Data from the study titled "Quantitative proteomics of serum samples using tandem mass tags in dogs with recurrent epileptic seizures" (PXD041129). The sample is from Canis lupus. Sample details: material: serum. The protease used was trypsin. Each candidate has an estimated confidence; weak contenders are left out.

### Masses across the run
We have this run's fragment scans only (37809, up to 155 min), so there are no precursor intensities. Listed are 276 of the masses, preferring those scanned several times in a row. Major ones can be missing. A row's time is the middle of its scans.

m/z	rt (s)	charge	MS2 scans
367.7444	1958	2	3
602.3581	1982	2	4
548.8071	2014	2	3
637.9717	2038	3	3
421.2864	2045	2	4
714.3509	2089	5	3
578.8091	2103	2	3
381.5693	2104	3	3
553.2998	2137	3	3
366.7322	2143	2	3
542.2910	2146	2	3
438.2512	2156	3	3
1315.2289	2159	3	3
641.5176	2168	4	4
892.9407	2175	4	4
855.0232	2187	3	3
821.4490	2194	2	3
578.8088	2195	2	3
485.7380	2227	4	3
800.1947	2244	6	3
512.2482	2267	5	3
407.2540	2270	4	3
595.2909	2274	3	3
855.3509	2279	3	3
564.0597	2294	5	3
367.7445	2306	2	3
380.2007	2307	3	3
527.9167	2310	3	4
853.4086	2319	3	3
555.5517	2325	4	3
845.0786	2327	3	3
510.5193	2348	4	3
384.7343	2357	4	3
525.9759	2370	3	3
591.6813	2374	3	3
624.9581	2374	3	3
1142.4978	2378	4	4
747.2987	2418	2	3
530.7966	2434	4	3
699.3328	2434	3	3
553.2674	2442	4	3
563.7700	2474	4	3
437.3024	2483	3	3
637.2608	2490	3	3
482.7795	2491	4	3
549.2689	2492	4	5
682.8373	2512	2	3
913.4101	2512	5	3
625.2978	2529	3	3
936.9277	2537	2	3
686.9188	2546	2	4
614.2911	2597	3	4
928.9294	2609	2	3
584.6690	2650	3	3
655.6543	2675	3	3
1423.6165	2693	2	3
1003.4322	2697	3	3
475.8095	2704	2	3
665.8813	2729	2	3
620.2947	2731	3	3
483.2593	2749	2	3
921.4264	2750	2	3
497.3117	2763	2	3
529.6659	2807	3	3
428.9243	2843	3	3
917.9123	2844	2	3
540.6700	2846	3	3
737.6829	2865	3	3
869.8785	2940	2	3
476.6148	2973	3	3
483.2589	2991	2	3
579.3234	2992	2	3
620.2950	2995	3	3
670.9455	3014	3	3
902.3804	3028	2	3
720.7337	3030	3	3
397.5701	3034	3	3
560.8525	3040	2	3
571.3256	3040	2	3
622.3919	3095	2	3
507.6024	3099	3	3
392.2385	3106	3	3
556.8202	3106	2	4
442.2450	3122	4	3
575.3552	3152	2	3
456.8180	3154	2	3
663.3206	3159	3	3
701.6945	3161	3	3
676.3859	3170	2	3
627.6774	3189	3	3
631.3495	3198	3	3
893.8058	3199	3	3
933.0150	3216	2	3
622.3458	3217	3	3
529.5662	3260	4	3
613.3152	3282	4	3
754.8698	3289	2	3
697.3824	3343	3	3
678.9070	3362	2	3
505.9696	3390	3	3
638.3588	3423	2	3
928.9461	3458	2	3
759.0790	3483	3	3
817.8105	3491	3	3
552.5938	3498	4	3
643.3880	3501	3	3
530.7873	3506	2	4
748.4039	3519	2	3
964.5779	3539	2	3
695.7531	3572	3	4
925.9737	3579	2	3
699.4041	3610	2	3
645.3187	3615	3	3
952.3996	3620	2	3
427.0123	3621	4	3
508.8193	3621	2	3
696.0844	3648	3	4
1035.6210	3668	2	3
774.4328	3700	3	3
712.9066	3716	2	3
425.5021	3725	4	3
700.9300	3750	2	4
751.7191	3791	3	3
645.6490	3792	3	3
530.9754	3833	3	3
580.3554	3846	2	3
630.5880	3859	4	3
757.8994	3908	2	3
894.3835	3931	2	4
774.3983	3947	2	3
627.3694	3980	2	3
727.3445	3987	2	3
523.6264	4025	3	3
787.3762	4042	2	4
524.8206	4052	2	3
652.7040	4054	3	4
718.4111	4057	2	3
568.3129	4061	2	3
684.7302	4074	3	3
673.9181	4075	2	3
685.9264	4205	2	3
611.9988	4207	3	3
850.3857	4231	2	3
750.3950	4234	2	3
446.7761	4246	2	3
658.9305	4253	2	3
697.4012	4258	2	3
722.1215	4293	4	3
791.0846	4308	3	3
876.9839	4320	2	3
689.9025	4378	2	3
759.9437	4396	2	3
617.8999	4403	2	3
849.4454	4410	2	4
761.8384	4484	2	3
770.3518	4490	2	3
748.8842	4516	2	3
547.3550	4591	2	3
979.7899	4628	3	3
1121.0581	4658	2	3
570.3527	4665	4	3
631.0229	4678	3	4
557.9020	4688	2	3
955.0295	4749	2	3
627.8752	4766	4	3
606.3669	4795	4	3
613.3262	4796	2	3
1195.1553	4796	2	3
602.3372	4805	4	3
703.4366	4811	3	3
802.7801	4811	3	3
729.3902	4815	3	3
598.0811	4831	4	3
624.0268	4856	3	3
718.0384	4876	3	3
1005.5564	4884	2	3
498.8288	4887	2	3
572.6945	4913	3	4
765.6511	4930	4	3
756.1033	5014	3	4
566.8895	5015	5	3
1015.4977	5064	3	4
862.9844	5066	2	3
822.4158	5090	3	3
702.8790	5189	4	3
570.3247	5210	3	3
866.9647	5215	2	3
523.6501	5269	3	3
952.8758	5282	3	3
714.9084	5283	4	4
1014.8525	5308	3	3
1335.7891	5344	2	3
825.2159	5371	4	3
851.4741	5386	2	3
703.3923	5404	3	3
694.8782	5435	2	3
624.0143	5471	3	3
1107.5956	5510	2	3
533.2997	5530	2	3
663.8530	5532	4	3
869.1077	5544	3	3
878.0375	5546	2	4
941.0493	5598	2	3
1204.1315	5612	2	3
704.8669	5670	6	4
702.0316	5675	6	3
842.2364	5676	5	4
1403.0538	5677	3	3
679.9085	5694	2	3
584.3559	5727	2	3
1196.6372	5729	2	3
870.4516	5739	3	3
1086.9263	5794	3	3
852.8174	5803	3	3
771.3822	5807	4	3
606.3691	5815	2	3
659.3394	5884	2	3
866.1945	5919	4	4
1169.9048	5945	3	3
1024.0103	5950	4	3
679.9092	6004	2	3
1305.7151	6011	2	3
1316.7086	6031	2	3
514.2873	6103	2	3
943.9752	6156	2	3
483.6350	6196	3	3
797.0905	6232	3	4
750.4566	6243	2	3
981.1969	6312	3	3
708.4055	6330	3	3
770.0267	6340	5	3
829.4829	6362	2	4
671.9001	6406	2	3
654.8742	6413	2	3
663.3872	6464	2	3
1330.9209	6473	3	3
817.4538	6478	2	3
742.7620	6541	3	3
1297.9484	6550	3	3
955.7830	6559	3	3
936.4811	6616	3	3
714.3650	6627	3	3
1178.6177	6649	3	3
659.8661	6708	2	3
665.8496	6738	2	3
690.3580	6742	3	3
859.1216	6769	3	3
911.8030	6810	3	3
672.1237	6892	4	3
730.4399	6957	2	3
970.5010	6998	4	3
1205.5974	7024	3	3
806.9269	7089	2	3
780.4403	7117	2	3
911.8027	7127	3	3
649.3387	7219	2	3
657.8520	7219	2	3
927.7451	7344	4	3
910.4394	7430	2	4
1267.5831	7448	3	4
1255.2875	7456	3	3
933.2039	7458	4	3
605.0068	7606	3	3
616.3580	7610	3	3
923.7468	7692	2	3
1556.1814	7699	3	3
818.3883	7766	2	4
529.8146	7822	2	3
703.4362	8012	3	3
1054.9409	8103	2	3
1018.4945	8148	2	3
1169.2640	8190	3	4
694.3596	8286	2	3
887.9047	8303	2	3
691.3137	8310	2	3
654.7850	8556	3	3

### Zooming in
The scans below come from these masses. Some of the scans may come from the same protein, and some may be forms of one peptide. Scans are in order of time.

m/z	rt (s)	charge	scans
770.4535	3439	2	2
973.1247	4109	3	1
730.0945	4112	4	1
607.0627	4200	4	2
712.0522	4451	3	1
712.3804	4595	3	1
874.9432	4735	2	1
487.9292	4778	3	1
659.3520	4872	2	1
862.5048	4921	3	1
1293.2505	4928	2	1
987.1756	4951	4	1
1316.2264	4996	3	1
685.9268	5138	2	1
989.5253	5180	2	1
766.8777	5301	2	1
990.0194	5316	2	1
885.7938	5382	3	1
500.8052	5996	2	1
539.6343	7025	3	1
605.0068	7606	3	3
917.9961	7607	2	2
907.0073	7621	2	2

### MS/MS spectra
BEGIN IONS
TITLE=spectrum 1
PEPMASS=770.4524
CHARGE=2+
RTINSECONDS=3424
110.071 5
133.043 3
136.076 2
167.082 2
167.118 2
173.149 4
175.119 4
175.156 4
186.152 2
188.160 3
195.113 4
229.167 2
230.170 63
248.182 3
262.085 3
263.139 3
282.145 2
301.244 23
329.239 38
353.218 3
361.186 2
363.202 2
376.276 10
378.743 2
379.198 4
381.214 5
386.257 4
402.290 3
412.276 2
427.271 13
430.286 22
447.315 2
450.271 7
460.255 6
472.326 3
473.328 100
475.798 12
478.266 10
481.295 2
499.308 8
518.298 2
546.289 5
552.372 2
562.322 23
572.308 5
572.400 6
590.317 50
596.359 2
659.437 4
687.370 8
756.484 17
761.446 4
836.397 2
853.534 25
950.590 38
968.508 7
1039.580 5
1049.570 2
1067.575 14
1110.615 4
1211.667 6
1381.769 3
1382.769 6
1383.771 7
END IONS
Explained peaks:
m/z 133.04: C(cam) immonium
m/z 167.12: int(PP-CO)
m/z 195.11: int(PP)
m/z 230.17: tag ion
m/z 262.09: int(TC[+57.0215])
m/z 282.15: int(PPS)
m/z 301.24: a1
m/z 329.24: b1
m/z 376.28: y1
m/z 378.74: y5²⁺
m/z 379.20: int(PPPS)
m/z 381.21: int(PPSV)
m/z 402.29: a2
m/z 412.28: b2-H2O
m/z 427.27: y6²⁺
m/z 430.29: b2
m/z 473.33: y2
m/z 475.80: y7²⁺
m/z 478.27: int(PPPSV)
m/z 562.32: a3
m/z 572.31: b3-H2O
m/z 572.40: y3
m/z 590.32: b3
m/z 687.37: b4
m/z 756.48: y5
m/z 761.45: precursor-H2O²⁺
m/z 853.53: y6
m/z 950.59: y7
m/z 968.51: b7
m/z 1039.58: a8
m/z 1049.57: b8-H2O
m/z 1067.58: b8
m/z 1110.62: y8
m/z 1211.67: y9
Matches:
1. [+229.1629]-VTC[+57.0215]PPPSVPK[+229.1629] | 99%
Source protein: Beta-2-glycoprotein 1 (APOH, P33703)

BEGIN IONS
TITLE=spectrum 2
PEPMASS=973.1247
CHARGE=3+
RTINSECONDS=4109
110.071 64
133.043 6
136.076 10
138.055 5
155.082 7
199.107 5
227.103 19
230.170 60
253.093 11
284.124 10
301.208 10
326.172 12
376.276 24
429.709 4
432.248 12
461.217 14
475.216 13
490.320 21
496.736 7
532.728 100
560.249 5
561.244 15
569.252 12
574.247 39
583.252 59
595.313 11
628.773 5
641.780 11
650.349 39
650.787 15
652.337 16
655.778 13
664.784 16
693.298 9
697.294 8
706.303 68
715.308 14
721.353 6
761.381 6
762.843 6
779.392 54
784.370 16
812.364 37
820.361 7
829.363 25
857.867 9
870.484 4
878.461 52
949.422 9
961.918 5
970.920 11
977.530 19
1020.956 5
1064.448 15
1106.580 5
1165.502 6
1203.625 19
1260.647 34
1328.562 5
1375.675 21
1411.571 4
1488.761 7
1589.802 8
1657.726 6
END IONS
Explained peaks:
m/z 110.07: H immonium
m/z 133.04: C(cam) immonium
m/z 136.08: Y immonium
m/z 155.08: int(GP)
m/z 199.11: int(PE-CO)
m/z 227.10: int(PE)
m/z 230.17: tag ion
m/z 253.09: int(HD)
m/z 284.12: int(GPE)
m/z 301.21: b1
m/z 326.17: int(PEV)
m/z 376.28: y1
m/z 432.25: b2
m/z 475.22: b6²⁺
m/z 490.32: y2
m/z 532.73: b7²⁺
m/z 574.25: b8-H2O²⁺
m/z 583.25: b8²⁺
m/z 595.31: b3
m/z 650.35: y3
m/z 652.34: b4
m/z 655.78: b9-H2O²⁺
m/z 664.78: b9²⁺
m/z 706.30: b10-H2O²⁺
m/z 715.31: b10²⁺
m/z 761.38: y4-H2O
m/z 762.84: b11-H2O²⁺
m/z 779.39: y4
m/z 784.37: a5
m/z 812.36: b5
m/z 820.36: b12-H2O²⁺
m/z 829.36: b12²⁺
m/z 857.87: b13²⁺
m/z 878.46: y5
m/z 949.42: b6
m/z 961.92: b15-H2O²⁺
m/z 970.92: b15²⁺
m/z 977.53: y6
m/z 1064.45: b7
m/z 1106.58: y7
m/z 1165.50: b8
m/z 1203.63: y8
m/z 1260.65: y9
m/z 1328.56: b9
m/z 1375.68: y10
m/z 1488.76: y11
m/z 1589.80: y12
m/z 1657.73: b12
Matches:
1. [+229.1629]-AMYGC[+57.0215]HDTYTLDGPEVVEC[+57.0215]NK[+229.1629] | 99%
Source protein: Beta-2-glycoprotein 1 (APOH, P33703)

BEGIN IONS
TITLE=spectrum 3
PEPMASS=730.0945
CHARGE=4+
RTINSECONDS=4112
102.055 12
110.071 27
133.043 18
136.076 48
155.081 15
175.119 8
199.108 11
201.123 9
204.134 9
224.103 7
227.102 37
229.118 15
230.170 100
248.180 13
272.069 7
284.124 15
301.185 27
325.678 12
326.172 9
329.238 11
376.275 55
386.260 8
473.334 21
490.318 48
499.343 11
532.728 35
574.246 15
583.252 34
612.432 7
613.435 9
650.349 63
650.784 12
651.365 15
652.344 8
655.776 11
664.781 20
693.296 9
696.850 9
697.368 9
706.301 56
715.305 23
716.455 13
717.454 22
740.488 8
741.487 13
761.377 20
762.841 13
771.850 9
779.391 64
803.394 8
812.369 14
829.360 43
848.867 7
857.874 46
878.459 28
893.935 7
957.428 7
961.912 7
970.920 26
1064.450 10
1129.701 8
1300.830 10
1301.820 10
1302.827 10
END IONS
Same neutral mass as scan 2, at another charge and at about the same time. Shared peaks include scan 2's b12²⁺, b13²⁺, b15²⁺, y1, y2, y3, y4 and y5.
Explained peaks:
m/z 102.06: E immonium
m/z 110.07: H immonium
m/z 133.04: C(cam) immonium
m/z 136.08: Y immonium
m/z 155.08: int(GP)
m/z 199.11: int(PE-CO)
m/z 201.12: int(LD-CO)
m/z 227.10: int(PE)
m/z 229.12: int(LD)
m/z 230.17: tag ion
m/z 284.12: int(GPE)
m/z 325.68: y3²⁺
m/z 326.17: int(PEV)
m/z 376.28: y1
m/z 490.32: y2
m/z 532.73: b7²⁺
m/z 574.25: b8-H2O²⁺
m/z 583.25: b8²⁺
m/z 650.35: y3
m/z 655.78: b9-H2O²⁺
m/z 664.78: b9²⁺
m/z 706.30: b10-H2O²⁺
m/z 715.31: b10²⁺
m/z 761.38: y4-H2O
m/z 762.84: b11-H2O²⁺
m/z 771.85: b11²⁺
m/z 779.39: y4
m/z 812.37: b5
m/z 829.36: b12²⁺
m/z 848.87: b13-H2O²⁺
m/z 857.87: b13²⁺
m/z 878.46: y5
m/z 961.91: b15-H2O²⁺
m/z 970.92: b15²⁺
m/z 1064.45: b7
Matches:
1. [+229.1629]-AMYGC[+57.0215]HDTYTLDGPEVVEC[+57.0215]NK[+229.1629] | 99%
Source protein: Beta-2-glycoprotein 1 (APOH, P33703)

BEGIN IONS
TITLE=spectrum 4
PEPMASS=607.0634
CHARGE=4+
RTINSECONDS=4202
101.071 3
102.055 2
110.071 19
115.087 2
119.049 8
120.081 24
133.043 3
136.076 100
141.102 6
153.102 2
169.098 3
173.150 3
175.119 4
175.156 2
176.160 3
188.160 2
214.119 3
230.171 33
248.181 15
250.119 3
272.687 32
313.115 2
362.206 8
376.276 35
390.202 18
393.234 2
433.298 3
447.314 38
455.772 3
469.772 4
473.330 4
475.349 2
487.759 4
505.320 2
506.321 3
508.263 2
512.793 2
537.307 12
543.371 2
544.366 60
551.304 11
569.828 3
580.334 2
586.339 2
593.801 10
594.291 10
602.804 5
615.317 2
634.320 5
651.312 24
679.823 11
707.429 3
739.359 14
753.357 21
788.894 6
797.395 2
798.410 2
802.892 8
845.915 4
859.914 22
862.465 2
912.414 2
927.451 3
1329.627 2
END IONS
Explained peaks:
m/z 120.08: F immonium
m/z 133.04: C(cam) immonium
m/z 136.08: Y immonium
m/z 141.10: int(PA-CO)
m/z 169.10: int(PA)
m/z 214.12: int(VN)
m/z 230.17: tag ion
m/z 272.69: y3²⁺
m/z 362.21: a1
m/z 376.28: y1
m/z 390.20: b1
m/z 447.31: y2
m/z 487.76: b6²⁺
m/z 544.37: y3
m/z 593.80: b8²⁺
m/z 602.80: precursor-NH3⁴⁺
m/z 634.32: b3
m/z 651.31: b9²⁺
m/z 679.82: b10²⁺
m/z 707.43: y4
m/z 753.36: b11²⁺
m/z 802.89: b12²⁺
m/z 859.91: b13²⁺
Matches:
1. [+229.1629]-C[+57.0215]PFPSRPDN[+0.9840]GFVNYPAK[+229.1629] | 95%
Source protein: Beta-2-glycoprotein 1 (APOH, P33703)

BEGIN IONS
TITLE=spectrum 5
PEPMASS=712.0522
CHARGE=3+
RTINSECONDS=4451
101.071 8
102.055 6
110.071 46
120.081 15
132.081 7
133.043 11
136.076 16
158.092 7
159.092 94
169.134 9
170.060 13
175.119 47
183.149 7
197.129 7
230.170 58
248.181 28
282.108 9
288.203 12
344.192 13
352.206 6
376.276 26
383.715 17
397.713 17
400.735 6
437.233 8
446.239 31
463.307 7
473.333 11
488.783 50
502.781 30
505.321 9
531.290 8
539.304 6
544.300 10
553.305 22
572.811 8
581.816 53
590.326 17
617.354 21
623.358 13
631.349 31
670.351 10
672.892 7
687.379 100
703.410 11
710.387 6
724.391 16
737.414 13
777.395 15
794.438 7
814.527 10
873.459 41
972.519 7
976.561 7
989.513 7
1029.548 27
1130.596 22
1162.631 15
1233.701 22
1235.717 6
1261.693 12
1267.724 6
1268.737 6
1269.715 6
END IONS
Explained peaks:
m/z 120.08: F immonium
m/z 133.04: C(cam) immonium
m/z 158.09: y1-NH3
m/z 159.09: W immonium
m/z 175.12: y1
m/z 230.17: tag ion
m/z 344.19: y6²⁺
m/z 397.71: b4²⁺
m/z 437.23: y7²⁺
m/z 446.24: b5²⁺
m/z 502.78: b6²⁺
m/z 544.30: b7-H2O²⁺
m/z 553.31: b7²⁺
m/z 572.81: b8-H2O²⁺
m/z 581.82: b8²⁺
m/z 590.33: y5
m/z 631.35: b9²⁺
m/z 670.35: y6-NH3
m/z 687.38: y6
m/z 724.39: b10²⁺
m/z 777.40: b4-NH3
m/z 873.46: y7
m/z 972.52: y8
m/z 1029.55: y9
m/z 1130.60: y10
m/z 1162.63: b8
m/z 1233.70: a9
m/z 1261.69: b9
Matches:
1. [+229.1629]-RFTC[+57.0215]PLTGVWPTNTVR | 99%
Source protein: Beta-2-glycoprotein 1 (APOH, P33703)

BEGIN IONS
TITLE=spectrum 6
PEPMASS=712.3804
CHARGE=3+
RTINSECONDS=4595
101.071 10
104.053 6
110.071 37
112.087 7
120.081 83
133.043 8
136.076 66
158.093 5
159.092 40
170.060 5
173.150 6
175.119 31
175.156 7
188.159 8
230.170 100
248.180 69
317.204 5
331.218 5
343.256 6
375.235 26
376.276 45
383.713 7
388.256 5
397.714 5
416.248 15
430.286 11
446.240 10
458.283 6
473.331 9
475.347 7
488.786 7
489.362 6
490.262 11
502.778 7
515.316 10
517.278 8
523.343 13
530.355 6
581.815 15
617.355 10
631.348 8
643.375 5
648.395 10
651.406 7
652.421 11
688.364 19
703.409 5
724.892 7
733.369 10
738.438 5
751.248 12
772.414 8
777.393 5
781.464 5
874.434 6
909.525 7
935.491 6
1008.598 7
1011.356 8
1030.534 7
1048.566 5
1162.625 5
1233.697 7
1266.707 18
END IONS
Against scan 5, this peptide measures about 0.98 Da heavier. Shared peaks include that scan's b4²⁺, b5²⁺, b6²⁺, b8, b8²⁺, b9²⁺ and y1. Moved by the same mass: that scan's y6 to 688.36, y7 to 874.43, y9 to 1030.53.
Explained peaks:
m/z 112.09: R-NH3 immonium
m/z 120.08: F immonium
m/z 133.04: C(cam) immonium
m/z 158.09: y1-NH3
m/z 159.09: W immonium
m/z 175.12: y1
m/z 230.17: tag ion
m/z 375.24: y3
m/z 397.71: b4²⁺
m/z 446.24: b5²⁺
m/z 490.26: y4
m/z 502.78: b6²⁺
m/z 581.82: b8²⁺
m/z 617.36: b3-NH3
m/z 631.35: b9²⁺
m/z 688.36: y6
m/z 777.39: b4-NH3
m/z 874.43: y7
m/z 1030.53: y9
m/z 1162.63: b8
Matches:
1. [+229.1629]-RFTC[+57.0215]PLTGVWPTN[+0.9840]TVR | 99%
Source protein: Beta-2-glycoprotein 1 (APOH, P33703)

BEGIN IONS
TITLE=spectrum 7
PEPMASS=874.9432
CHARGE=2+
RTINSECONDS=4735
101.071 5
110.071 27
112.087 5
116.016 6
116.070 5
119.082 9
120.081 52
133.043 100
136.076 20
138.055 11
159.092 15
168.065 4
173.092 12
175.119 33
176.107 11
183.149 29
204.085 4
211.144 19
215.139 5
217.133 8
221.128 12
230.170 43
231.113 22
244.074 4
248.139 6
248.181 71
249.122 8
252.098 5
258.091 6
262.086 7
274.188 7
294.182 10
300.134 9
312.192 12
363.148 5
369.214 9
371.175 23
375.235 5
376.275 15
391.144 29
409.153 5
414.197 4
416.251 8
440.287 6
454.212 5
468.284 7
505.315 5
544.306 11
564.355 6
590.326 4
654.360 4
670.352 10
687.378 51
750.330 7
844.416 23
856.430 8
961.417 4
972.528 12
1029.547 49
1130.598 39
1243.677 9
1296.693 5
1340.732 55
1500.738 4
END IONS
Relative to scan 5, the neutral mass is about 385.26 Da lighter. Shared peaks include that scan's y1, y5, y6, y8, y9 and y10.
Explained peaks:
m/z 112.09: R-NH3 immonium
m/z 120.08: F immonium
m/z 133.04: C(cam) immonium
m/z 159.09: W immonium
m/z 175.12: y1
m/z 183.15: int(PL-CO)
m/z 211.14: int(PL)
m/z 215.14: int(LT)
m/z 221.13: a2
m/z 231.11: b2-H2O
m/z 244.07: int(TC[+57.0215]-H2O)
m/z 249.12: b2
m/z 258.09: int(C[+57.0215]P)
m/z 262.09: int(TC[+57.0215])
m/z 274.19: y2
m/z 294.18: int(PLT-H2O)
m/z 312.19: int(PLT)
m/z 369.21: int(PLTG)
m/z 371.18: int(C[+57.0215]PL)
m/z 375.24: y3
m/z 391.14: b3-H2O
m/z 409.15: b3
m/z 414.20: int(PTNT)
m/z 468.28: int(PLTGV)
m/z 590.33: y5
m/z 654.36: int(PLTGVW)
m/z 670.35: y6-NH3
m/z 687.38: y6
m/z 856.43: y7-NH3
m/z 972.53: y8
m/z 1029.55: y9
m/z 1130.60: y10
m/z 1243.68: y11
m/z 1340.73: y12
Matches:
1. FTC[+57.0215]PLTGVWPTNTVR | 99%
Source protein: Beta-2-glycoprotein 1 (APOH, P33703)

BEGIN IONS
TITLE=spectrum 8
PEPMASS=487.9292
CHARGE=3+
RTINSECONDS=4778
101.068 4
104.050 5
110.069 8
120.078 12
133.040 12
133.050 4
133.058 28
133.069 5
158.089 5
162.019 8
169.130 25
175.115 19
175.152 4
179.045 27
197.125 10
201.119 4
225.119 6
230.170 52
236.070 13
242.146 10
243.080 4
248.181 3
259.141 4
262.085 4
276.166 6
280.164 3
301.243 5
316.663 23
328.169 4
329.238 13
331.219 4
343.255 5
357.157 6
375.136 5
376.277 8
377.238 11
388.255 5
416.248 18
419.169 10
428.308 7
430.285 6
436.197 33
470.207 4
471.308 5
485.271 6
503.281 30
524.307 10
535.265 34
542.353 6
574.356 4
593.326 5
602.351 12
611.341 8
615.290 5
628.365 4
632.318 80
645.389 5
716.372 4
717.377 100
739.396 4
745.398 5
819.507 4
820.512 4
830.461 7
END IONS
Explained peaks:
m/z 230.17: tag ion
m/z 259.14: y2-NH3
m/z 262.09: int(C[+57.0215]T)
m/z 276.17: y2
m/z 316.66: y5²⁺
m/z 357.16: int(PVC[+57.0215])
m/z 388.26: a1
m/z 416.25: b1
m/z 419.17: y3-NH3
m/z 436.20: y3
m/z 485.27: b2-H2O
m/z 503.28: b2
m/z 535.27: y4
m/z 574.36: a3
m/z 602.35: b3
m/z 615.29: y5-NH3
m/z 632.32: y5
m/z 717.38: b4
m/z 745.40: y6
m/z 830.46: b5
Matches:
1. [+229.1629]-WSVDLPVC[+57.0215]TR | 99%
Source protein: Beta-2-glycoprotein 1 (APOH, P33703)

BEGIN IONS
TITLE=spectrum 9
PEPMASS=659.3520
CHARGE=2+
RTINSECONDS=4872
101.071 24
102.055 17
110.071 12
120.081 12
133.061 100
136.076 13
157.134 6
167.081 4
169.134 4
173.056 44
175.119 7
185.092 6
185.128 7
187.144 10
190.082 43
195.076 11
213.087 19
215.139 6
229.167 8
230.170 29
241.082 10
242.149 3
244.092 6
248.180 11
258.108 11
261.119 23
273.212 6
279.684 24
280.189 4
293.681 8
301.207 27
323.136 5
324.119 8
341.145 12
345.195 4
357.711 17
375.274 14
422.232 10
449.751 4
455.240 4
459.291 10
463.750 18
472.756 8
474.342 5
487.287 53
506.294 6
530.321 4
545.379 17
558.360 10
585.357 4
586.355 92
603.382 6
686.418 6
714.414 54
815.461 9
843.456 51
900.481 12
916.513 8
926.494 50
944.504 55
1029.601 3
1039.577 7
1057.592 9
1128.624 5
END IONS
Explained peaks:
m/z 101.07: Q immonium
m/z 102.06: E immonium
m/z 133.06: y1
m/z 157.13: int(IA-CO)
m/z 173.06: y2-NH3
m/z 185.13: int(IA)
m/z 187.14: int(TI-CO)
m/z 190.08: y2
m/z 215.14: int(TI)
m/z 230.17: tag ion
m/z 242.15: int(IAG)
m/z 244.09: y3-NH3
m/z 258.11: int(QE)
m/z 261.12: y3
m/z 273.21: a1
m/z 301.21: b1
m/z 459.29: a2
m/z 487.29: b2
m/z 558.36: a3
m/z 586.36: b3
m/z 686.42: a4
m/z 714.41: b4
m/z 815.46: a5
m/z 843.46: b5
m/z 916.51: a6
m/z 926.49: b6-H2O
m/z 944.50: b6
m/z 1039.58: b7-H2O
m/z 1057.59: b7
m/z 1128.62: b8
Matches:
1. [+229.1629]-AWVQETIAGN | 99%
Source protein: Haptoglobin (HP, P19006)

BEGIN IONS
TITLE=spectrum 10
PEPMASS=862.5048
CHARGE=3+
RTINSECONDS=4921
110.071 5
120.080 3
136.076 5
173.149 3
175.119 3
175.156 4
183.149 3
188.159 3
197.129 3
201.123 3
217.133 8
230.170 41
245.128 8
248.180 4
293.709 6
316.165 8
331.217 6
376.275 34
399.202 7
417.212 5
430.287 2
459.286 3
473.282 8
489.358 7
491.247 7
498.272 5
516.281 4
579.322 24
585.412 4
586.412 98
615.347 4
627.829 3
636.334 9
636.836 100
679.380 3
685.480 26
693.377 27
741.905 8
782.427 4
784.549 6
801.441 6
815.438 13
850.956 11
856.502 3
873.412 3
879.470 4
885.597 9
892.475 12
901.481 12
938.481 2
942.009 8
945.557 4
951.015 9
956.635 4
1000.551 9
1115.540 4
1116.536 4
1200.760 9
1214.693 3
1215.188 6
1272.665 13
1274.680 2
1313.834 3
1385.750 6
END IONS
Explained peaks:
m/z 120.08: F immonium
m/z 197.13: int(VP)
m/z 201.12: int(TV)
m/z 217.13: int(PF-CO)
m/z 230.17: tag ion
m/z 245.13: int(PF)
m/z 293.71: y3²⁺
m/z 316.17: int(PFA)
m/z 331.22: b1
m/z 376.28: y1
m/z 417.21: int(PFAT)
m/z 473.28: b4²⁺
m/z 489.36: y2
m/z 491.25: b2
m/z 516.28: int(PFATV)
m/z 579.32: b6²⁺
m/z 586.41: y3
m/z 615.35: int(C[+57.0215]PK[+229.1629])
m/z 627.83: b7-H2O²⁺
m/z 636.84: b7²⁺
m/z 685.48: y4
m/z 693.38: b8²⁺
m/z 741.91: b9²⁺
m/z 782.43: int(PK[+229.1629]PDD)
m/z 784.55: y5
m/z 815.44: b10²⁺
m/z 850.96: b11²⁺
m/z 856.50: precursor-H2O³⁺
m/z 885.60: y6
m/z 892.48: b12-H2O²⁺
m/z 901.48: b12²⁺
m/z 942.01: b13-H2O²⁺
m/z 945.56: b4
m/z 951.02: b13²⁺
m/z 956.64: y7
m/z 1000.55: b14²⁺
m/z 1200.76: y9
m/z 1272.67: b7
m/z 1313.83: y10
m/z 1385.75: b8
Matches:
1. [+229.1629]-TC[+57.0215]PK[+229.1629]PDDIPFATVVPLK[+229.1629] | 99%
Source protein: Beta-2-glycoprotein 1 (APOH, P33703)

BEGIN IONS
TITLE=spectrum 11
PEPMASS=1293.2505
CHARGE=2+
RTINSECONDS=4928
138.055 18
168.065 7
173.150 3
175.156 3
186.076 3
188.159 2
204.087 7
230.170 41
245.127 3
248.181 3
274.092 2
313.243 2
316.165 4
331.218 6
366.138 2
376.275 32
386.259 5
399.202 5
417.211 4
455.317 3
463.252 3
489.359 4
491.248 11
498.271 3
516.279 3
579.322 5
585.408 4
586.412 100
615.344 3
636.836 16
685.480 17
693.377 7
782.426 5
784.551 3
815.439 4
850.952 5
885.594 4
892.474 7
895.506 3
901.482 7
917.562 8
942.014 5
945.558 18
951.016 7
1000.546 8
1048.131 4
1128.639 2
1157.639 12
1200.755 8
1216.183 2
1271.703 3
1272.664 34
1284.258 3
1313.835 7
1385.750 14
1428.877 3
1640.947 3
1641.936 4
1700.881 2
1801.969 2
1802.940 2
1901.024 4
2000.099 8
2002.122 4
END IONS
The same neutral mass as scan 10, in a different charge state and at about the same time. Shared peaks include scan 10's y1, y2, y3, y4, y5, y6, y9 and y10.
Explained peaks:
m/z 230.17: tag ion
m/z 245.13: int(PF)
m/z 316.17: int(PFA)
m/z 331.22: b1
m/z 376.28: y1
m/z 417.21: int(PFAT)
m/z 455.32: int(PK[+229.1629])
m/z 463.25: a2
m/z 489.36: y2
m/z 491.25: b2
m/z 516.28: int(PFATV)
m/z 586.41: y3
m/z 615.34: int(C[+57.0215]PK[+229.1629])
m/z 685.48: y4
m/z 693.38: b8²⁺
m/z 782.43: int(PK[+229.1629]PDD)
m/z 784.55: y5
m/z 815.44: b10²⁺
m/z 850.95: b11²⁺
m/z 885.59: y6
m/z 892.47: b12-H2O²⁺
m/z 895.51: int(PK[+229.1629]PDDI)
m/z 901.48: b12²⁺
m/z 917.56: a4
m/z 942.01: b13-H2O²⁺
m/z 945.56: b4
m/z 951.02: b13²⁺
m/z 1000.55: b14²⁺
m/z 1048.13: y15²⁺
m/z 1157.64: b6
m/z 1200.76: y9
m/z 1272.66: b7
m/z 1284.26: precursor-H2O²⁺
m/z 1313.84: y10
m/z 1385.75: b8
m/z 1428.88: y11
m/z 1640.95: y13
m/z 1641.94: y13 isotope
m/z 1801.97: b12
m/z 1901.02: b13
m/z 2000.10: b14
Matches:
1. [+229.1629]-TC[+57.0215]PK[+229.1629]PDDIPFATVVPLK[+229.1629] | 99%
Source protein: Beta-2-glycoprotein 1 (APOH, P33703)

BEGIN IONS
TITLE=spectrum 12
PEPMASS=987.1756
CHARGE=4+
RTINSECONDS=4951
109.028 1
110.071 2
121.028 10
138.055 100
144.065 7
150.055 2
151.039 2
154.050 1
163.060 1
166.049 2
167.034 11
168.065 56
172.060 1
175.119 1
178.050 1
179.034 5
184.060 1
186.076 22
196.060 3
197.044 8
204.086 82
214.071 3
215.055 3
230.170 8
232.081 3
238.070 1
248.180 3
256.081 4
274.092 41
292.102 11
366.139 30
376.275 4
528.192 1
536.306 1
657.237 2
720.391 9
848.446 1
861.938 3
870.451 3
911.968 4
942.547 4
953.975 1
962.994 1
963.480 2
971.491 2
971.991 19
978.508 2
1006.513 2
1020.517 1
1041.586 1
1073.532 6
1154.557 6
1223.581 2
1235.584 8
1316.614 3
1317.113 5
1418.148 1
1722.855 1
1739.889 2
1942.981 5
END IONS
Explained peaks:
m/z 138.06: ox HexNAc fragment
m/z 144.07: ox HexNAc fragment
m/z 168.07: ox HexNAc-2H2O
m/z 186.08: ox HexNAc-H2O
m/z 204.09: ox HexNAc
m/z 230.17: tag ion
m/z 274.09: ox NeuAc-H2O
m/z 292.10: ox NeuAc
m/z 366.14: ox HexHexNAc
m/z 376.28: y1
m/z 528.19: ox Hex2HexNAc
m/z 536.31: y2
m/z 657.24: ox HexHexNAcNeuAc
m/z 720.39: y4
m/z 848.45: y5
m/z 870.45: Y0²⁺
m/z 971.99: Y1²⁺
m/z 1006.51: y7
m/z 1020.52: b7
m/z 1073.53: Y2²⁺
m/z 1154.56: Y3²⁺
m/z 1235.58: Y4²⁺
m/z 1316.61: Y5²⁺
m/z 1317.11: Y5²⁺ isotope
m/z 1739.89: Y0
m/z 1942.98: Y1
Matches:
1. [+229.1629]-FGN[+2204.7724]WSAQPSC[+57.0215]K[+229.1629] at M+1 | 90%
Source protein: Beta-2-glycoprotein 1 (APOH, P33703)

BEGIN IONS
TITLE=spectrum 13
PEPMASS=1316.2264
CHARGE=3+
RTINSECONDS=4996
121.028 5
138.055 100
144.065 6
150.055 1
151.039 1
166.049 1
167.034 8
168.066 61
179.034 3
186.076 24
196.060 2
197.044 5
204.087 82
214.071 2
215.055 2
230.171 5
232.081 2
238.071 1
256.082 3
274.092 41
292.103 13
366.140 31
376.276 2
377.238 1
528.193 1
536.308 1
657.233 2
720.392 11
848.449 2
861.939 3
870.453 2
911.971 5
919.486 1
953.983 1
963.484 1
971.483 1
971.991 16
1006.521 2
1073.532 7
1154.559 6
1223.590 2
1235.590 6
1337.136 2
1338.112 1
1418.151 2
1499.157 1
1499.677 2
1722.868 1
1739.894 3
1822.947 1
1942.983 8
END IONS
Explained peaks:
m/z 138.06: ox HexNAc fragment
m/z 144.07: ox HexNAc fragment
m/z 168.07: ox HexNAc-2H2O
m/z 186.08: ox HexNAc-H2O
m/z 204.09: ox HexNAc
m/z 230.17: tag ion
m/z 274.09: ox NeuAc-H2O
m/z 292.10: ox NeuAc
m/z 366.14: ox HexHexNAc
m/z 376.28: y1
m/z 377.24: b1
m/z 528.19: ox Hex2HexNAc
m/z 536.31: y2
m/z 657.23: ox HexHexNAcNeuAc
m/z 720.39: y4
m/z 848.45: y5
m/z 870.45: Y0²⁺
m/z 919.49: y6
m/z 971.99: Y1²⁺
m/z 1006.52: y7
m/z 1073.53: Y2²⁺
m/z 1154.56: Y3²⁺
m/z 1235.59: Y4²⁺
m/z 1739.89: Y0
m/z 1942.98: Y1
Matches:
1. [+229.1629]-FGN[+2204.7724]WSAQPSC[+57.0215]K[+229.1629] at M+2 | 90%
Source protein: Beta-2-glycoprotein 1 (APOH, P33703)

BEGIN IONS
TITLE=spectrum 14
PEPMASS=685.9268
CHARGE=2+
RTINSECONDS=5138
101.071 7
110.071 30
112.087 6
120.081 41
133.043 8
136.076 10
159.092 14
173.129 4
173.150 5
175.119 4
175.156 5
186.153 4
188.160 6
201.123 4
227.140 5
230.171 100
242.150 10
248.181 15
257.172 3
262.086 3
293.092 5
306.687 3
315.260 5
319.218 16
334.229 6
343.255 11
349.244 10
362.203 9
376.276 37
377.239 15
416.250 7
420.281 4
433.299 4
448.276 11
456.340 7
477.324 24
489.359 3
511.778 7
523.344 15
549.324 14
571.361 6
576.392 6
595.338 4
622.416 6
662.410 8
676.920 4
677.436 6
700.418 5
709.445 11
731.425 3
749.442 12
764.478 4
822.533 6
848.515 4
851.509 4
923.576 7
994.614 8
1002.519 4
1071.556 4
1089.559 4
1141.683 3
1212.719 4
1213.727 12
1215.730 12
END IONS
Explained peaks:
m/z 120.08: F immonium
m/z 230.17: tag ion
m/z 349.24: a1
m/z 376.28: y1
m/z 377.24: b1
m/z 420.28: a2
m/z 448.28: b2
m/z 523.34: y2
m/z 549.32: b3
m/z 622.42: y3
m/z 662.41: b4
m/z 676.92: precursor-H2O²⁺
m/z 709.45: y4
m/z 731.43: b5-H2O
m/z 749.44: b5
m/z 822.53: y5
m/z 848.52: b6
m/z 923.58: y6
m/z 994.61: y7
Matches:
1. [+229.1629]-FATLSVFK[+229.1629] | 99%
Source protein: Beta-2-glycoprotein 1 (APOH, P33703)

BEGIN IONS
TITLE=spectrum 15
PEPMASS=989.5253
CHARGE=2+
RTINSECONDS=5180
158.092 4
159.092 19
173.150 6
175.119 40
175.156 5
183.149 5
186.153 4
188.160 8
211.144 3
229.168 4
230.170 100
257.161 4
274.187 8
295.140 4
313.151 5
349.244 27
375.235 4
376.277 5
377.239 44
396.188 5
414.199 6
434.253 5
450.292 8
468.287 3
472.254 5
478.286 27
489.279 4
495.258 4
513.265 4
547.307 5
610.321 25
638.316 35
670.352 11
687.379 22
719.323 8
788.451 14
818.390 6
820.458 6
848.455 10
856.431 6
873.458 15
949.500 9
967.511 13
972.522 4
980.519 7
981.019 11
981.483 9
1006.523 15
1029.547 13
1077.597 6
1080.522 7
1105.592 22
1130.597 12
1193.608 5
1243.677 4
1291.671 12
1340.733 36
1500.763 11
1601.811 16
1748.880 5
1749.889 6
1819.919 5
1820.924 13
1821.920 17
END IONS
Relative to scan 7, this peptide measures about 229.16 Da heavier. Recurring here: scan 7's y2, y3, y6, y8, y9, y10, y11 and y12. Moved by the same mass: scan 7's b2 to 478.29, b3 to 638.32.
Explained peaks:
m/z 158.09: y1-NH3
m/z 159.09: W immonium
m/z 175.12: y1
m/z 183.15: int(PL-CO)
m/z 211.14: int(PL)
m/z 230.17: tag ion
m/z 257.16: y2-NH3
m/z 274.19: y2
m/z 295.14: int(PTN-H2O)
m/z 313.15: int(PTN)
m/z 349.24: a1
m/z 375.24: y3
m/z 377.24: b1
m/z 414.20: int(PTNT)
m/z 450.29: a2
m/z 472.25: y4-NH3
m/z 478.29: b2
m/z 489.28: y4
m/z 513.27: int(PTNTV)
m/z 610.32: a3
m/z 638.32: b3
m/z 670.35: y6-NH3
m/z 687.38: y6
m/z 820.46: a5
m/z 848.46: b5
m/z 856.43: y7-NH3
m/z 873.46: y7
m/z 949.50: b6
m/z 972.52: y8
m/z 980.52: precursor-H2O²⁺
m/z 981.02: precursor-NH3²⁺
m/z 1006.52: b7
m/z 1029.55: y9
m/z 1077.60: a8
m/z 1105.59: b8
m/z 1130.60: y10
m/z 1243.68: y11
m/z 1291.67: b9
m/z 1340.73: y12
m/z 1500.76: y13
m/z 1601.81: y14
Matches:
1. [+229.1629]-FTC[+57.0215]PLTGVWPTNTVR | 99%
Source protein: Beta-2-glycoprotein 1 (APOH, P33703)

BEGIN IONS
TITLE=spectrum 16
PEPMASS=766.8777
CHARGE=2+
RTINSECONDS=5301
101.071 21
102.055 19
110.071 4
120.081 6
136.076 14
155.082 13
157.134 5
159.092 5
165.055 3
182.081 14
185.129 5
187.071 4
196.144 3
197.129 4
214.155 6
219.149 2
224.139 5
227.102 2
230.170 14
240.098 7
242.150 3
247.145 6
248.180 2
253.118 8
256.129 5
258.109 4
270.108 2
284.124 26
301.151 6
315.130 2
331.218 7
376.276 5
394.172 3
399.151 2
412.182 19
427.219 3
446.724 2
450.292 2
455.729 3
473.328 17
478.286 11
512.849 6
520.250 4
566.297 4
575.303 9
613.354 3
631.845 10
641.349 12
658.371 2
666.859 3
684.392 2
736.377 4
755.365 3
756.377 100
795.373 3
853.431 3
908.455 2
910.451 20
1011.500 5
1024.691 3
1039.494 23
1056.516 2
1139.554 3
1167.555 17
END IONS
Explained peaks:
m/z 101.07: Q immonium
m/z 102.06: E immonium
m/z 120.08: F immonium
m/z 136.08: Y immonium
m/z 155.08: int(PG)
m/z 157.13: int(IA-CO)
m/z 182.08: y1
m/z 185.13: int(IA)
m/z 187.07: int(GE)
m/z 214.16: int(QI-CO)
m/z 230.17: tag ion
m/z 240.10: int(EQ-H2O)
m/z 242.15: int(QI)
m/z 253.12: y2
m/z 258.11: int(EQ)
m/z 270.11: int(DPG)
m/z 284.12: int(PGE)
m/z 315.13: int(GEQ)
m/z 331.22: b1
m/z 399.15: int(DPGE)
m/z 412.18: int(PGEQ)
m/z 450.29: a2
m/z 478.29: b2
m/z 613.35: a3
m/z 641.35: b3
m/z 756.38: b4
m/z 853.43: b5
m/z 910.45: b6
m/z 1011.50: a7
m/z 1039.49: b7
m/z 1139.55: a8
m/z 1167.56: b8
Matches:
1. [+229.1629]-TFYDPGEQIAY | 99%
Source protein: Beta-2-glycoprotein 1 (APOH, P33703)

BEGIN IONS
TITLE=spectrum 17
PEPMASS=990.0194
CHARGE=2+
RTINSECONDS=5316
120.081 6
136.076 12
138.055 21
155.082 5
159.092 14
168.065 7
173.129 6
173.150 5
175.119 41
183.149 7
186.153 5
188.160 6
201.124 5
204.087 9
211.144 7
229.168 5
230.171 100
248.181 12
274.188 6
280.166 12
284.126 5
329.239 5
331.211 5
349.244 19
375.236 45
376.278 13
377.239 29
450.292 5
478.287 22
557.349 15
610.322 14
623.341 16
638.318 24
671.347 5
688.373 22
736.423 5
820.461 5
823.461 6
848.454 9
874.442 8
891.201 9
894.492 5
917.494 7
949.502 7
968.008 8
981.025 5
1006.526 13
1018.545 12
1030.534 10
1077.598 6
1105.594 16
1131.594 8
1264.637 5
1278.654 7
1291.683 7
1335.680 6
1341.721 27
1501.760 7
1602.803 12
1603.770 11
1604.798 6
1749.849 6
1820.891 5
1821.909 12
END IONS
Compared with scan 15, this peptide measures about 0.99 Da heavier. The peaks in common include that scan's b5, b6, b7, b8, b9, y1, y2 and y3. Shifted by that mass: that scan's y6 to 688.37, y7 to 874.44, y9 to 1030.53, y10 to 1131.59, y12 to 1341.72.
Explained peaks:
m/z 120.08: F immonium
m/z 159.09: W immonium
m/z 173.13: int(TV-CO)
m/z 175.12: y1
m/z 183.15: int(PL-CO)
m/z 201.12: int(TV)
m/z 211.14: int(PL)
m/z 230.17: tag ion
m/z 274.19: y2
m/z 349.24: a1
m/z 375.24: y3
m/z 377.24: b1
m/z 450.29: a2
m/z 478.29: b2
m/z 610.32: a3
m/z 638.32: b3
m/z 671.35: y6-NH3
m/z 688.37: y6
m/z 820.46: a5
m/z 848.45: b5
m/z 874.44: y7
m/z 949.50: b6
m/z 981.03: precursor-H2O²⁺
m/z 1006.53: b7
m/z 1030.53: y9
m/z 1077.60: a8
m/z 1105.59: b8
m/z 1131.59: y10
m/z 1291.68: b9
m/z 1341.72: y12
m/z 1501.76: y13
m/z 1602.80: y14
m/z 1604.80: b12
Matches:
1. [+229.1629]-FTC[+57.0215]PLTGVWPTN[+0.9840]TVR | 99%
Source protein: Beta-2-glycoprotein 1 (APOH, P33703)

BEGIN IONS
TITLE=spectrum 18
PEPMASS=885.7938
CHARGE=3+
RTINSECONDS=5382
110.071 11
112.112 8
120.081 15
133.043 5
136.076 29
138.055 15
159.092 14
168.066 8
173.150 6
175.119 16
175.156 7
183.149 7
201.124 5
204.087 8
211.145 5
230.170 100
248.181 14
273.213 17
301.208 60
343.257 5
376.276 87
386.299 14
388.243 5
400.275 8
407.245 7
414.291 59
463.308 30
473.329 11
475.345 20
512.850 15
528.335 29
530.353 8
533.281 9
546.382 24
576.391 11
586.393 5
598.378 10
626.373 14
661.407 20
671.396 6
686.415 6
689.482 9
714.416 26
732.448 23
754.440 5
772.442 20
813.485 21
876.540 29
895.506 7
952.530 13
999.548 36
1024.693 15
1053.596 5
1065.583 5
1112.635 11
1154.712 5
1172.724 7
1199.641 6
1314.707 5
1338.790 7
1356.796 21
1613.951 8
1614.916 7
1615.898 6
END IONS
Explained peaks:
m/z 136.08: Y immonium
m/z 159.09: W immonium
m/z 230.17: tag ion
m/z 376.28: y1
m/z 400.28: b2
m/z 475.35: y2
m/z 528.34: b3
m/z 546.38: y3
m/z 661.41: y4
m/z 686.42: a4
m/z 714.42: b4
m/z 732.45: y5
m/z 813.49: b5
m/z 895.51: y6
m/z 952.53: y7
m/z 999.55: b7
m/z 1112.64: b8
m/z 1314.71: b10
Matches:
1. [+229.1629]-GLQWVADISDSGGSTGYADAVK[+229.1629] | 99%
Source protein: Ig-like domain-containing protein (A0A8C0NGS2)

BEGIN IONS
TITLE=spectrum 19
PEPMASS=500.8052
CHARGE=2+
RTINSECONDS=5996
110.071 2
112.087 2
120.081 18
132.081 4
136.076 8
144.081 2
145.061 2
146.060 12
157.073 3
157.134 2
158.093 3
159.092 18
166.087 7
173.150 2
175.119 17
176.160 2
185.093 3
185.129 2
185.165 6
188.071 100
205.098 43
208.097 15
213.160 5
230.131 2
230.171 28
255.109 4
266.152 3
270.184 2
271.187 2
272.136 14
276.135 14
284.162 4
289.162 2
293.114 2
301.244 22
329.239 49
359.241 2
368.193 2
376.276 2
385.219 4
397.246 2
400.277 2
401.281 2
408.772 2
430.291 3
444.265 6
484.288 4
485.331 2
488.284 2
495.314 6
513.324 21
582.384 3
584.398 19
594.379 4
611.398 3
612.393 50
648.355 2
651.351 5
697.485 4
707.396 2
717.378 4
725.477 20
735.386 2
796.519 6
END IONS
Explained peaks:
m/z 157.13: int(LA-CO)
m/z 159.09: W immonium
m/z 185.09: int(PS)
m/z 185.13: int(LA)
m/z 185.17: int(VL-CO)
m/z 205.10: y1
m/z 213.16: int(VL)
m/z 230.17: tag ion
m/z 266.15: int(PSV-H2O)
m/z 276.14: y2
m/z 284.16: int(PSV)
m/z 301.24: a1
m/z 329.24: b1
m/z 397.25: int(PSVL)
m/z 485.33: a3
m/z 488.28: y4
m/z 495.31: b3-H2O
m/z 513.32: b3
m/z 584.40: a4
m/z 594.38: b4-H2O
m/z 612.39: b4
m/z 697.49: a5
m/z 725.48: b5
m/z 796.52: b6
Matches:
1. [+229.1629]-VPSVLAW | 95%
Source protein: Haptoglobin (HP, P19006)

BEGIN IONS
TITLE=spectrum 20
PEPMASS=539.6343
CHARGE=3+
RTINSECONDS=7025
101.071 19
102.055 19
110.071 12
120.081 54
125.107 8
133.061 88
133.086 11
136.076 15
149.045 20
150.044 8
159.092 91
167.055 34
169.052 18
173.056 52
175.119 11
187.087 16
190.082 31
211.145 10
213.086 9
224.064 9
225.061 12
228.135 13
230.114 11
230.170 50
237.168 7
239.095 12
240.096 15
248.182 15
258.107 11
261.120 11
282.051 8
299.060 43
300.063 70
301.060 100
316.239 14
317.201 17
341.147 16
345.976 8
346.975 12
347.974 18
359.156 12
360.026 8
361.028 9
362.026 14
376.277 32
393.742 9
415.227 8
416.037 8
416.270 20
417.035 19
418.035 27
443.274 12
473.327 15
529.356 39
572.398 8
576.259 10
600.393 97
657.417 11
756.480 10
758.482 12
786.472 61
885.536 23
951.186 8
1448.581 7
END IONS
Relative to scan 9, the neutral mass is about 299.19 Da heavier. The peaks in common include that scan's y1, y2 and y3. Moved by the same mass: that scan's b1 to 600.39 (b4 here), b2 to 786.47 (b5 here), b3 to 885.54 (b6 here).
Explained peaks:
m/z 101.07: Q immonium
m/z 102.06: E immonium
m/z 133.06: y1
m/z 159.09: W immonium
m/z 173.06: y2-NH3
m/z 190.08: y2
m/z 230.17: tag ion
m/z 261.12: y3
m/z 317.20: b1
m/z 341.15: int(QET-H2O)
m/z 359.16: int(QET)
m/z 416.27: b2
m/z 529.36: b3
m/z 572.40: a4
m/z 600.39: b4
m/z 786.47: b5
m/z 885.54: b6
Matches:
1. [+229.1629]-SVLAWVQETIAGN | 99%
Source protein: Haptoglobin (HP, P19006)

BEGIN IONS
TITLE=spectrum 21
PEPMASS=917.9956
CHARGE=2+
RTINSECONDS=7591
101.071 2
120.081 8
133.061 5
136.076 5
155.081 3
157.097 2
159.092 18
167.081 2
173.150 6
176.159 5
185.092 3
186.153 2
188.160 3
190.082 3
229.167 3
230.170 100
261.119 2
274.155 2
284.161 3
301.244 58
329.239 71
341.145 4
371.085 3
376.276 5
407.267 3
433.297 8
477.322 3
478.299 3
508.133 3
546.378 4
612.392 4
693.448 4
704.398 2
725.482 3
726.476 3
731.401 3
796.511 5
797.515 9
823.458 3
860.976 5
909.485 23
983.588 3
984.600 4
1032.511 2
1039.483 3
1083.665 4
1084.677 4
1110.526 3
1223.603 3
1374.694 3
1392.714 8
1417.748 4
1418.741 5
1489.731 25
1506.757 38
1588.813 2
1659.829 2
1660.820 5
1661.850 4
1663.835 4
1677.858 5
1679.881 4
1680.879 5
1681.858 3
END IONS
Relative to scan 20, this peptide measures about 218.10 Da heavier. Shared peaks include scan 20's y1, y2 and y3.
Explained peaks:
m/z 101.07: Q immonium
m/z 133.06: y1
m/z 157.10: int(PS-CO)
m/z 159.09: W immonium
m/z 167.08: int(PS-H2O)
m/z 185.09: int(PS)
m/z 190.08: y2
m/z 230.17: tag ion
m/z 261.12: y3
m/z 284.16: int(PSV)
m/z 301.24: a1
m/z 329.24: b1
m/z 612.39: b4
m/z 725.48: b5
m/z 796.51: b6
m/z 909.49: precursor-NH3²⁺
m/z 1039.48: y9
m/z 1110.53: y10
m/z 1223.60: y11
m/z 1489.73: y14-NH3
m/z 1506.76: y14
Matches:
1. [+229.1629]-VPSVLAWVQETIAGN + a sodium ion in place of a proton (+21.982 Da) (site open) | 90%
Source protein: Haptoglobin (HP, P19006)

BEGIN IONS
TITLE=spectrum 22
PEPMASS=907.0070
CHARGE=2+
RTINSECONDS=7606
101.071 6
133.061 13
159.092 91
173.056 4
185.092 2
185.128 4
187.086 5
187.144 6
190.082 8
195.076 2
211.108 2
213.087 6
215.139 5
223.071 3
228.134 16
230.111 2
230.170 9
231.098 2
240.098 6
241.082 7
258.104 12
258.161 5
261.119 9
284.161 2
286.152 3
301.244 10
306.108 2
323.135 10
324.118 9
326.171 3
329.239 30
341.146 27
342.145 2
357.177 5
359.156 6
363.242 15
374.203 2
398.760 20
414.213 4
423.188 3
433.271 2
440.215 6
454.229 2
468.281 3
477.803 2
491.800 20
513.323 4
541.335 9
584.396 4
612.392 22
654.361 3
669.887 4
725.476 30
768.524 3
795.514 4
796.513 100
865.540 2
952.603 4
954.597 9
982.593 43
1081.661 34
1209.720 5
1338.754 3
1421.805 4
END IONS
Against scan 21, this peptide measures about 21.98 Da lighter. The peaks in common include that scan's b1, b4, b5, b6, y1, y2 and y3.
Explained peaks:
m/z 101.07: Q immonium
m/z 133.06: y1
m/z 159.09: W immonium
m/z 173.06: y2-NH3
m/z 185.09: int(PS)
m/z 185.13: int(LA)
m/z 187.14: int(TI-CO)
m/z 190.08: y2
m/z 213.09: int(ET-H2O)
m/z 215.14: int(TI)
m/z 228.13: int(VQ)
m/z 230.17: tag ion
m/z 231.10: int(ET)
m/z 261.12: y3
m/z 284.16: int(PSV)
m/z 301.24: a1
m/z 329.24: b1
m/z 341.15: int(QET-H2O)
m/z 357.18: y4-NH3
m/z 359.16: int(QET)
m/z 374.20: y4
m/z 414.21: int(WVQ)
m/z 468.28: int(PSVLA)
m/z 513.32: b3
m/z 584.40: a4
m/z 612.39: b4
m/z 654.36: int(PSVLAW)
m/z 725.48: b5
m/z 796.51: b6
m/z 954.60: a7
m/z 982.59: b7
m/z 1081.66: b8
m/z 1209.72: b9
m/z 1338.75: b10
m/z 1421.81: b11-H2O
Matches:
1. [+229.1629]-VPSVLAWVQETIAGN | 99%
Source protein: Haptoglobin (HP, P19006)

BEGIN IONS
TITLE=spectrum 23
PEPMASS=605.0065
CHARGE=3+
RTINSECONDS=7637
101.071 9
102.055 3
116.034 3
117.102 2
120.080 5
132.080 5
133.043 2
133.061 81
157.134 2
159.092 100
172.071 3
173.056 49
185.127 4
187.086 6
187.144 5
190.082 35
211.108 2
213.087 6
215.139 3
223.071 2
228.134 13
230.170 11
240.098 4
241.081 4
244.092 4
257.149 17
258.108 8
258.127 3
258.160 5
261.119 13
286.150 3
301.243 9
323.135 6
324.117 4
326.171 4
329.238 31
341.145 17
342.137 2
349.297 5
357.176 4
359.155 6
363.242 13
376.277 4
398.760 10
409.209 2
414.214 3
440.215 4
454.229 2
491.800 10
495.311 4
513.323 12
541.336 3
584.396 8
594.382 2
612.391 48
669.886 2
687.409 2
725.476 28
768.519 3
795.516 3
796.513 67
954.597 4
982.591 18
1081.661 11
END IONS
Same neutral mass as scan 22, in a different charge state. The peaks in common include scan 22's b4, b5, b6, b7, b8, y1, y2 and y3.
Explained peaks:
m/z 101.07: Q immonium
m/z 102.06: E immonium
m/z 116.03: y1-NH3
m/z 133.06: y1
m/z 157.13: int(LA-CO)
m/z 159.09: W immonium
m/z 172.07: y2-H2O
m/z 173.06: y2-NH3
m/z 185.13: int(LA)
m/z 187.14: int(TI-CO)
m/z 190.08: y2
m/z 215.14: int(TI)
m/z 228.13: int(VQ)
m/z 230.17: tag ion
m/z 240.10: int(QE-H2O)
m/z 244.09: y3-NH3
m/z 258.11: int(QE)
m/z 261.12: y3
m/z 301.24: a1
m/z 329.24: b1
m/z 341.15: int(QET-H2O)
m/z 357.18: y4-NH3
m/z 359.16: int(QET)
m/z 414.21: int(WVQ)
m/z 495.31: b3-H2O
m/z 513.32: b3
m/z 584.40: a4
m/z 594.38: b4-H2O
m/z 612.39: b4
m/z 725.48: b5
m/z 768.52: a6
m/z 796.51: b6
m/z 954.60: a7
m/z 982.59: b7
m/z 1081.66: b8
Matches:
1. [+229.1629]-VPSVLAWVQETIAGN | 99%
Source protein: Haptoglobin (HP, P19006)

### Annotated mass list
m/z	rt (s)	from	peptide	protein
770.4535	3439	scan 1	[+229.1629]-VTC[+57.0215]PPPSVPK[+229.1629]	APOH
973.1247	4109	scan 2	[+229.1629]-AMYGC[+57.0215]HDTYTLDGPEVVEC[+57.0215]NK[+229.1629]	APOH
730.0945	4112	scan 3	[+229.1629]-AMYGC[+57.0215]HDTYTLDGPEVVEC[+57.0215]NK[+229.1629]	APOH
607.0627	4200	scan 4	[+229.1629]-C[+57.0215]PFPSRPDN[+0.9840]GFVNYPAK[+229.1629]	APOH
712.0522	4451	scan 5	[+229.1629]-RFTC[+57.0215]PLTGVWPTNTVR	APOH
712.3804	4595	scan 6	[+229.1629]-RFTC[+57.0215]PLTGVWPTN[+0.9840]TVR	APOH
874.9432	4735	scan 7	FTC[+57.0215]PLTGVWPTNTVR	APOH
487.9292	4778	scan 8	[+229.1629]-WSVDLPVC[+57.0215]TR	APOH
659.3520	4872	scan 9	[+229.1629]-AWVQETIAGN	HP
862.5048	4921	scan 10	[+229.1629]-TC[+57.0215]PK[+229.1629]PDDIPFATVVPLK[+229.1629]	APOH
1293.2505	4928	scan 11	[+229.1629]-TC[+57.0215]PK[+229.1629]PDDIPFATVVPLK[+229.1629]	APOH
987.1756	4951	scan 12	[+229.1629]-FGN[+2204.7724]WSAQPSC[+57.0215]K[+229.1629] at M+1	APOH
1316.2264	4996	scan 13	[+229.1629]-FGN[+2204.7724]WSAQPSC[+57.0215]K[+229.1629] at M+2	APOH
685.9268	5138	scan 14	[+229.1629]-FATLSVFK[+229.1629]	APOH
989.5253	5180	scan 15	[+229.1629]-FTC[+57.0215]PLTGVWPTNTVR	APOH
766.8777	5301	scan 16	[+229.1629]-TFYDPGEQIAY	APOH
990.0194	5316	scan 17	[+229.1629]-FTC[+57.0215]PLTGVWPTN[+0.9840]TVR	APOH
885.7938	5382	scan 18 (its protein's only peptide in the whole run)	[+229.1629]-GLQWVADISDSGGSTGYADAVK[+229.1629]	Ig-like domain-containing protein (A0A8C0NGS2) (rests on one peptide)
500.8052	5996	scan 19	[+229.1629]-VPSVLAW	HP
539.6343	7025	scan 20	[+229.1629]-SVLAWVQETIAGN	HP
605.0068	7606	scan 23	[+229.1629]-VPSVLAWVQETIAGN	HP
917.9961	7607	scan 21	[+229.1629]-VPSVLAWVQETIAGN plus a sodium ion in place of a proton (+21.982 Da), site not determined	HP
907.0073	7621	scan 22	[+229.1629]-VPSVLAWVQETIAGN	HP

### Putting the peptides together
- Scans 1, 2, 3, 4, 5, 6, 7, 8, 10, 11, 12, 13, 14, 15, 16 and 17: 10 peptides of Beta-2-glycoprotein 1 (APOH, P33703). These scans cover residues 22-49, 63-78, 130-157, 205-221 and 230-261 of its 345 residues.
- Scans 9, 19, 20, 21, 22 and 23: 4 peptides of Haptoglobin (HP, P19006). These scans cover residues 315-329 of its 329 residues.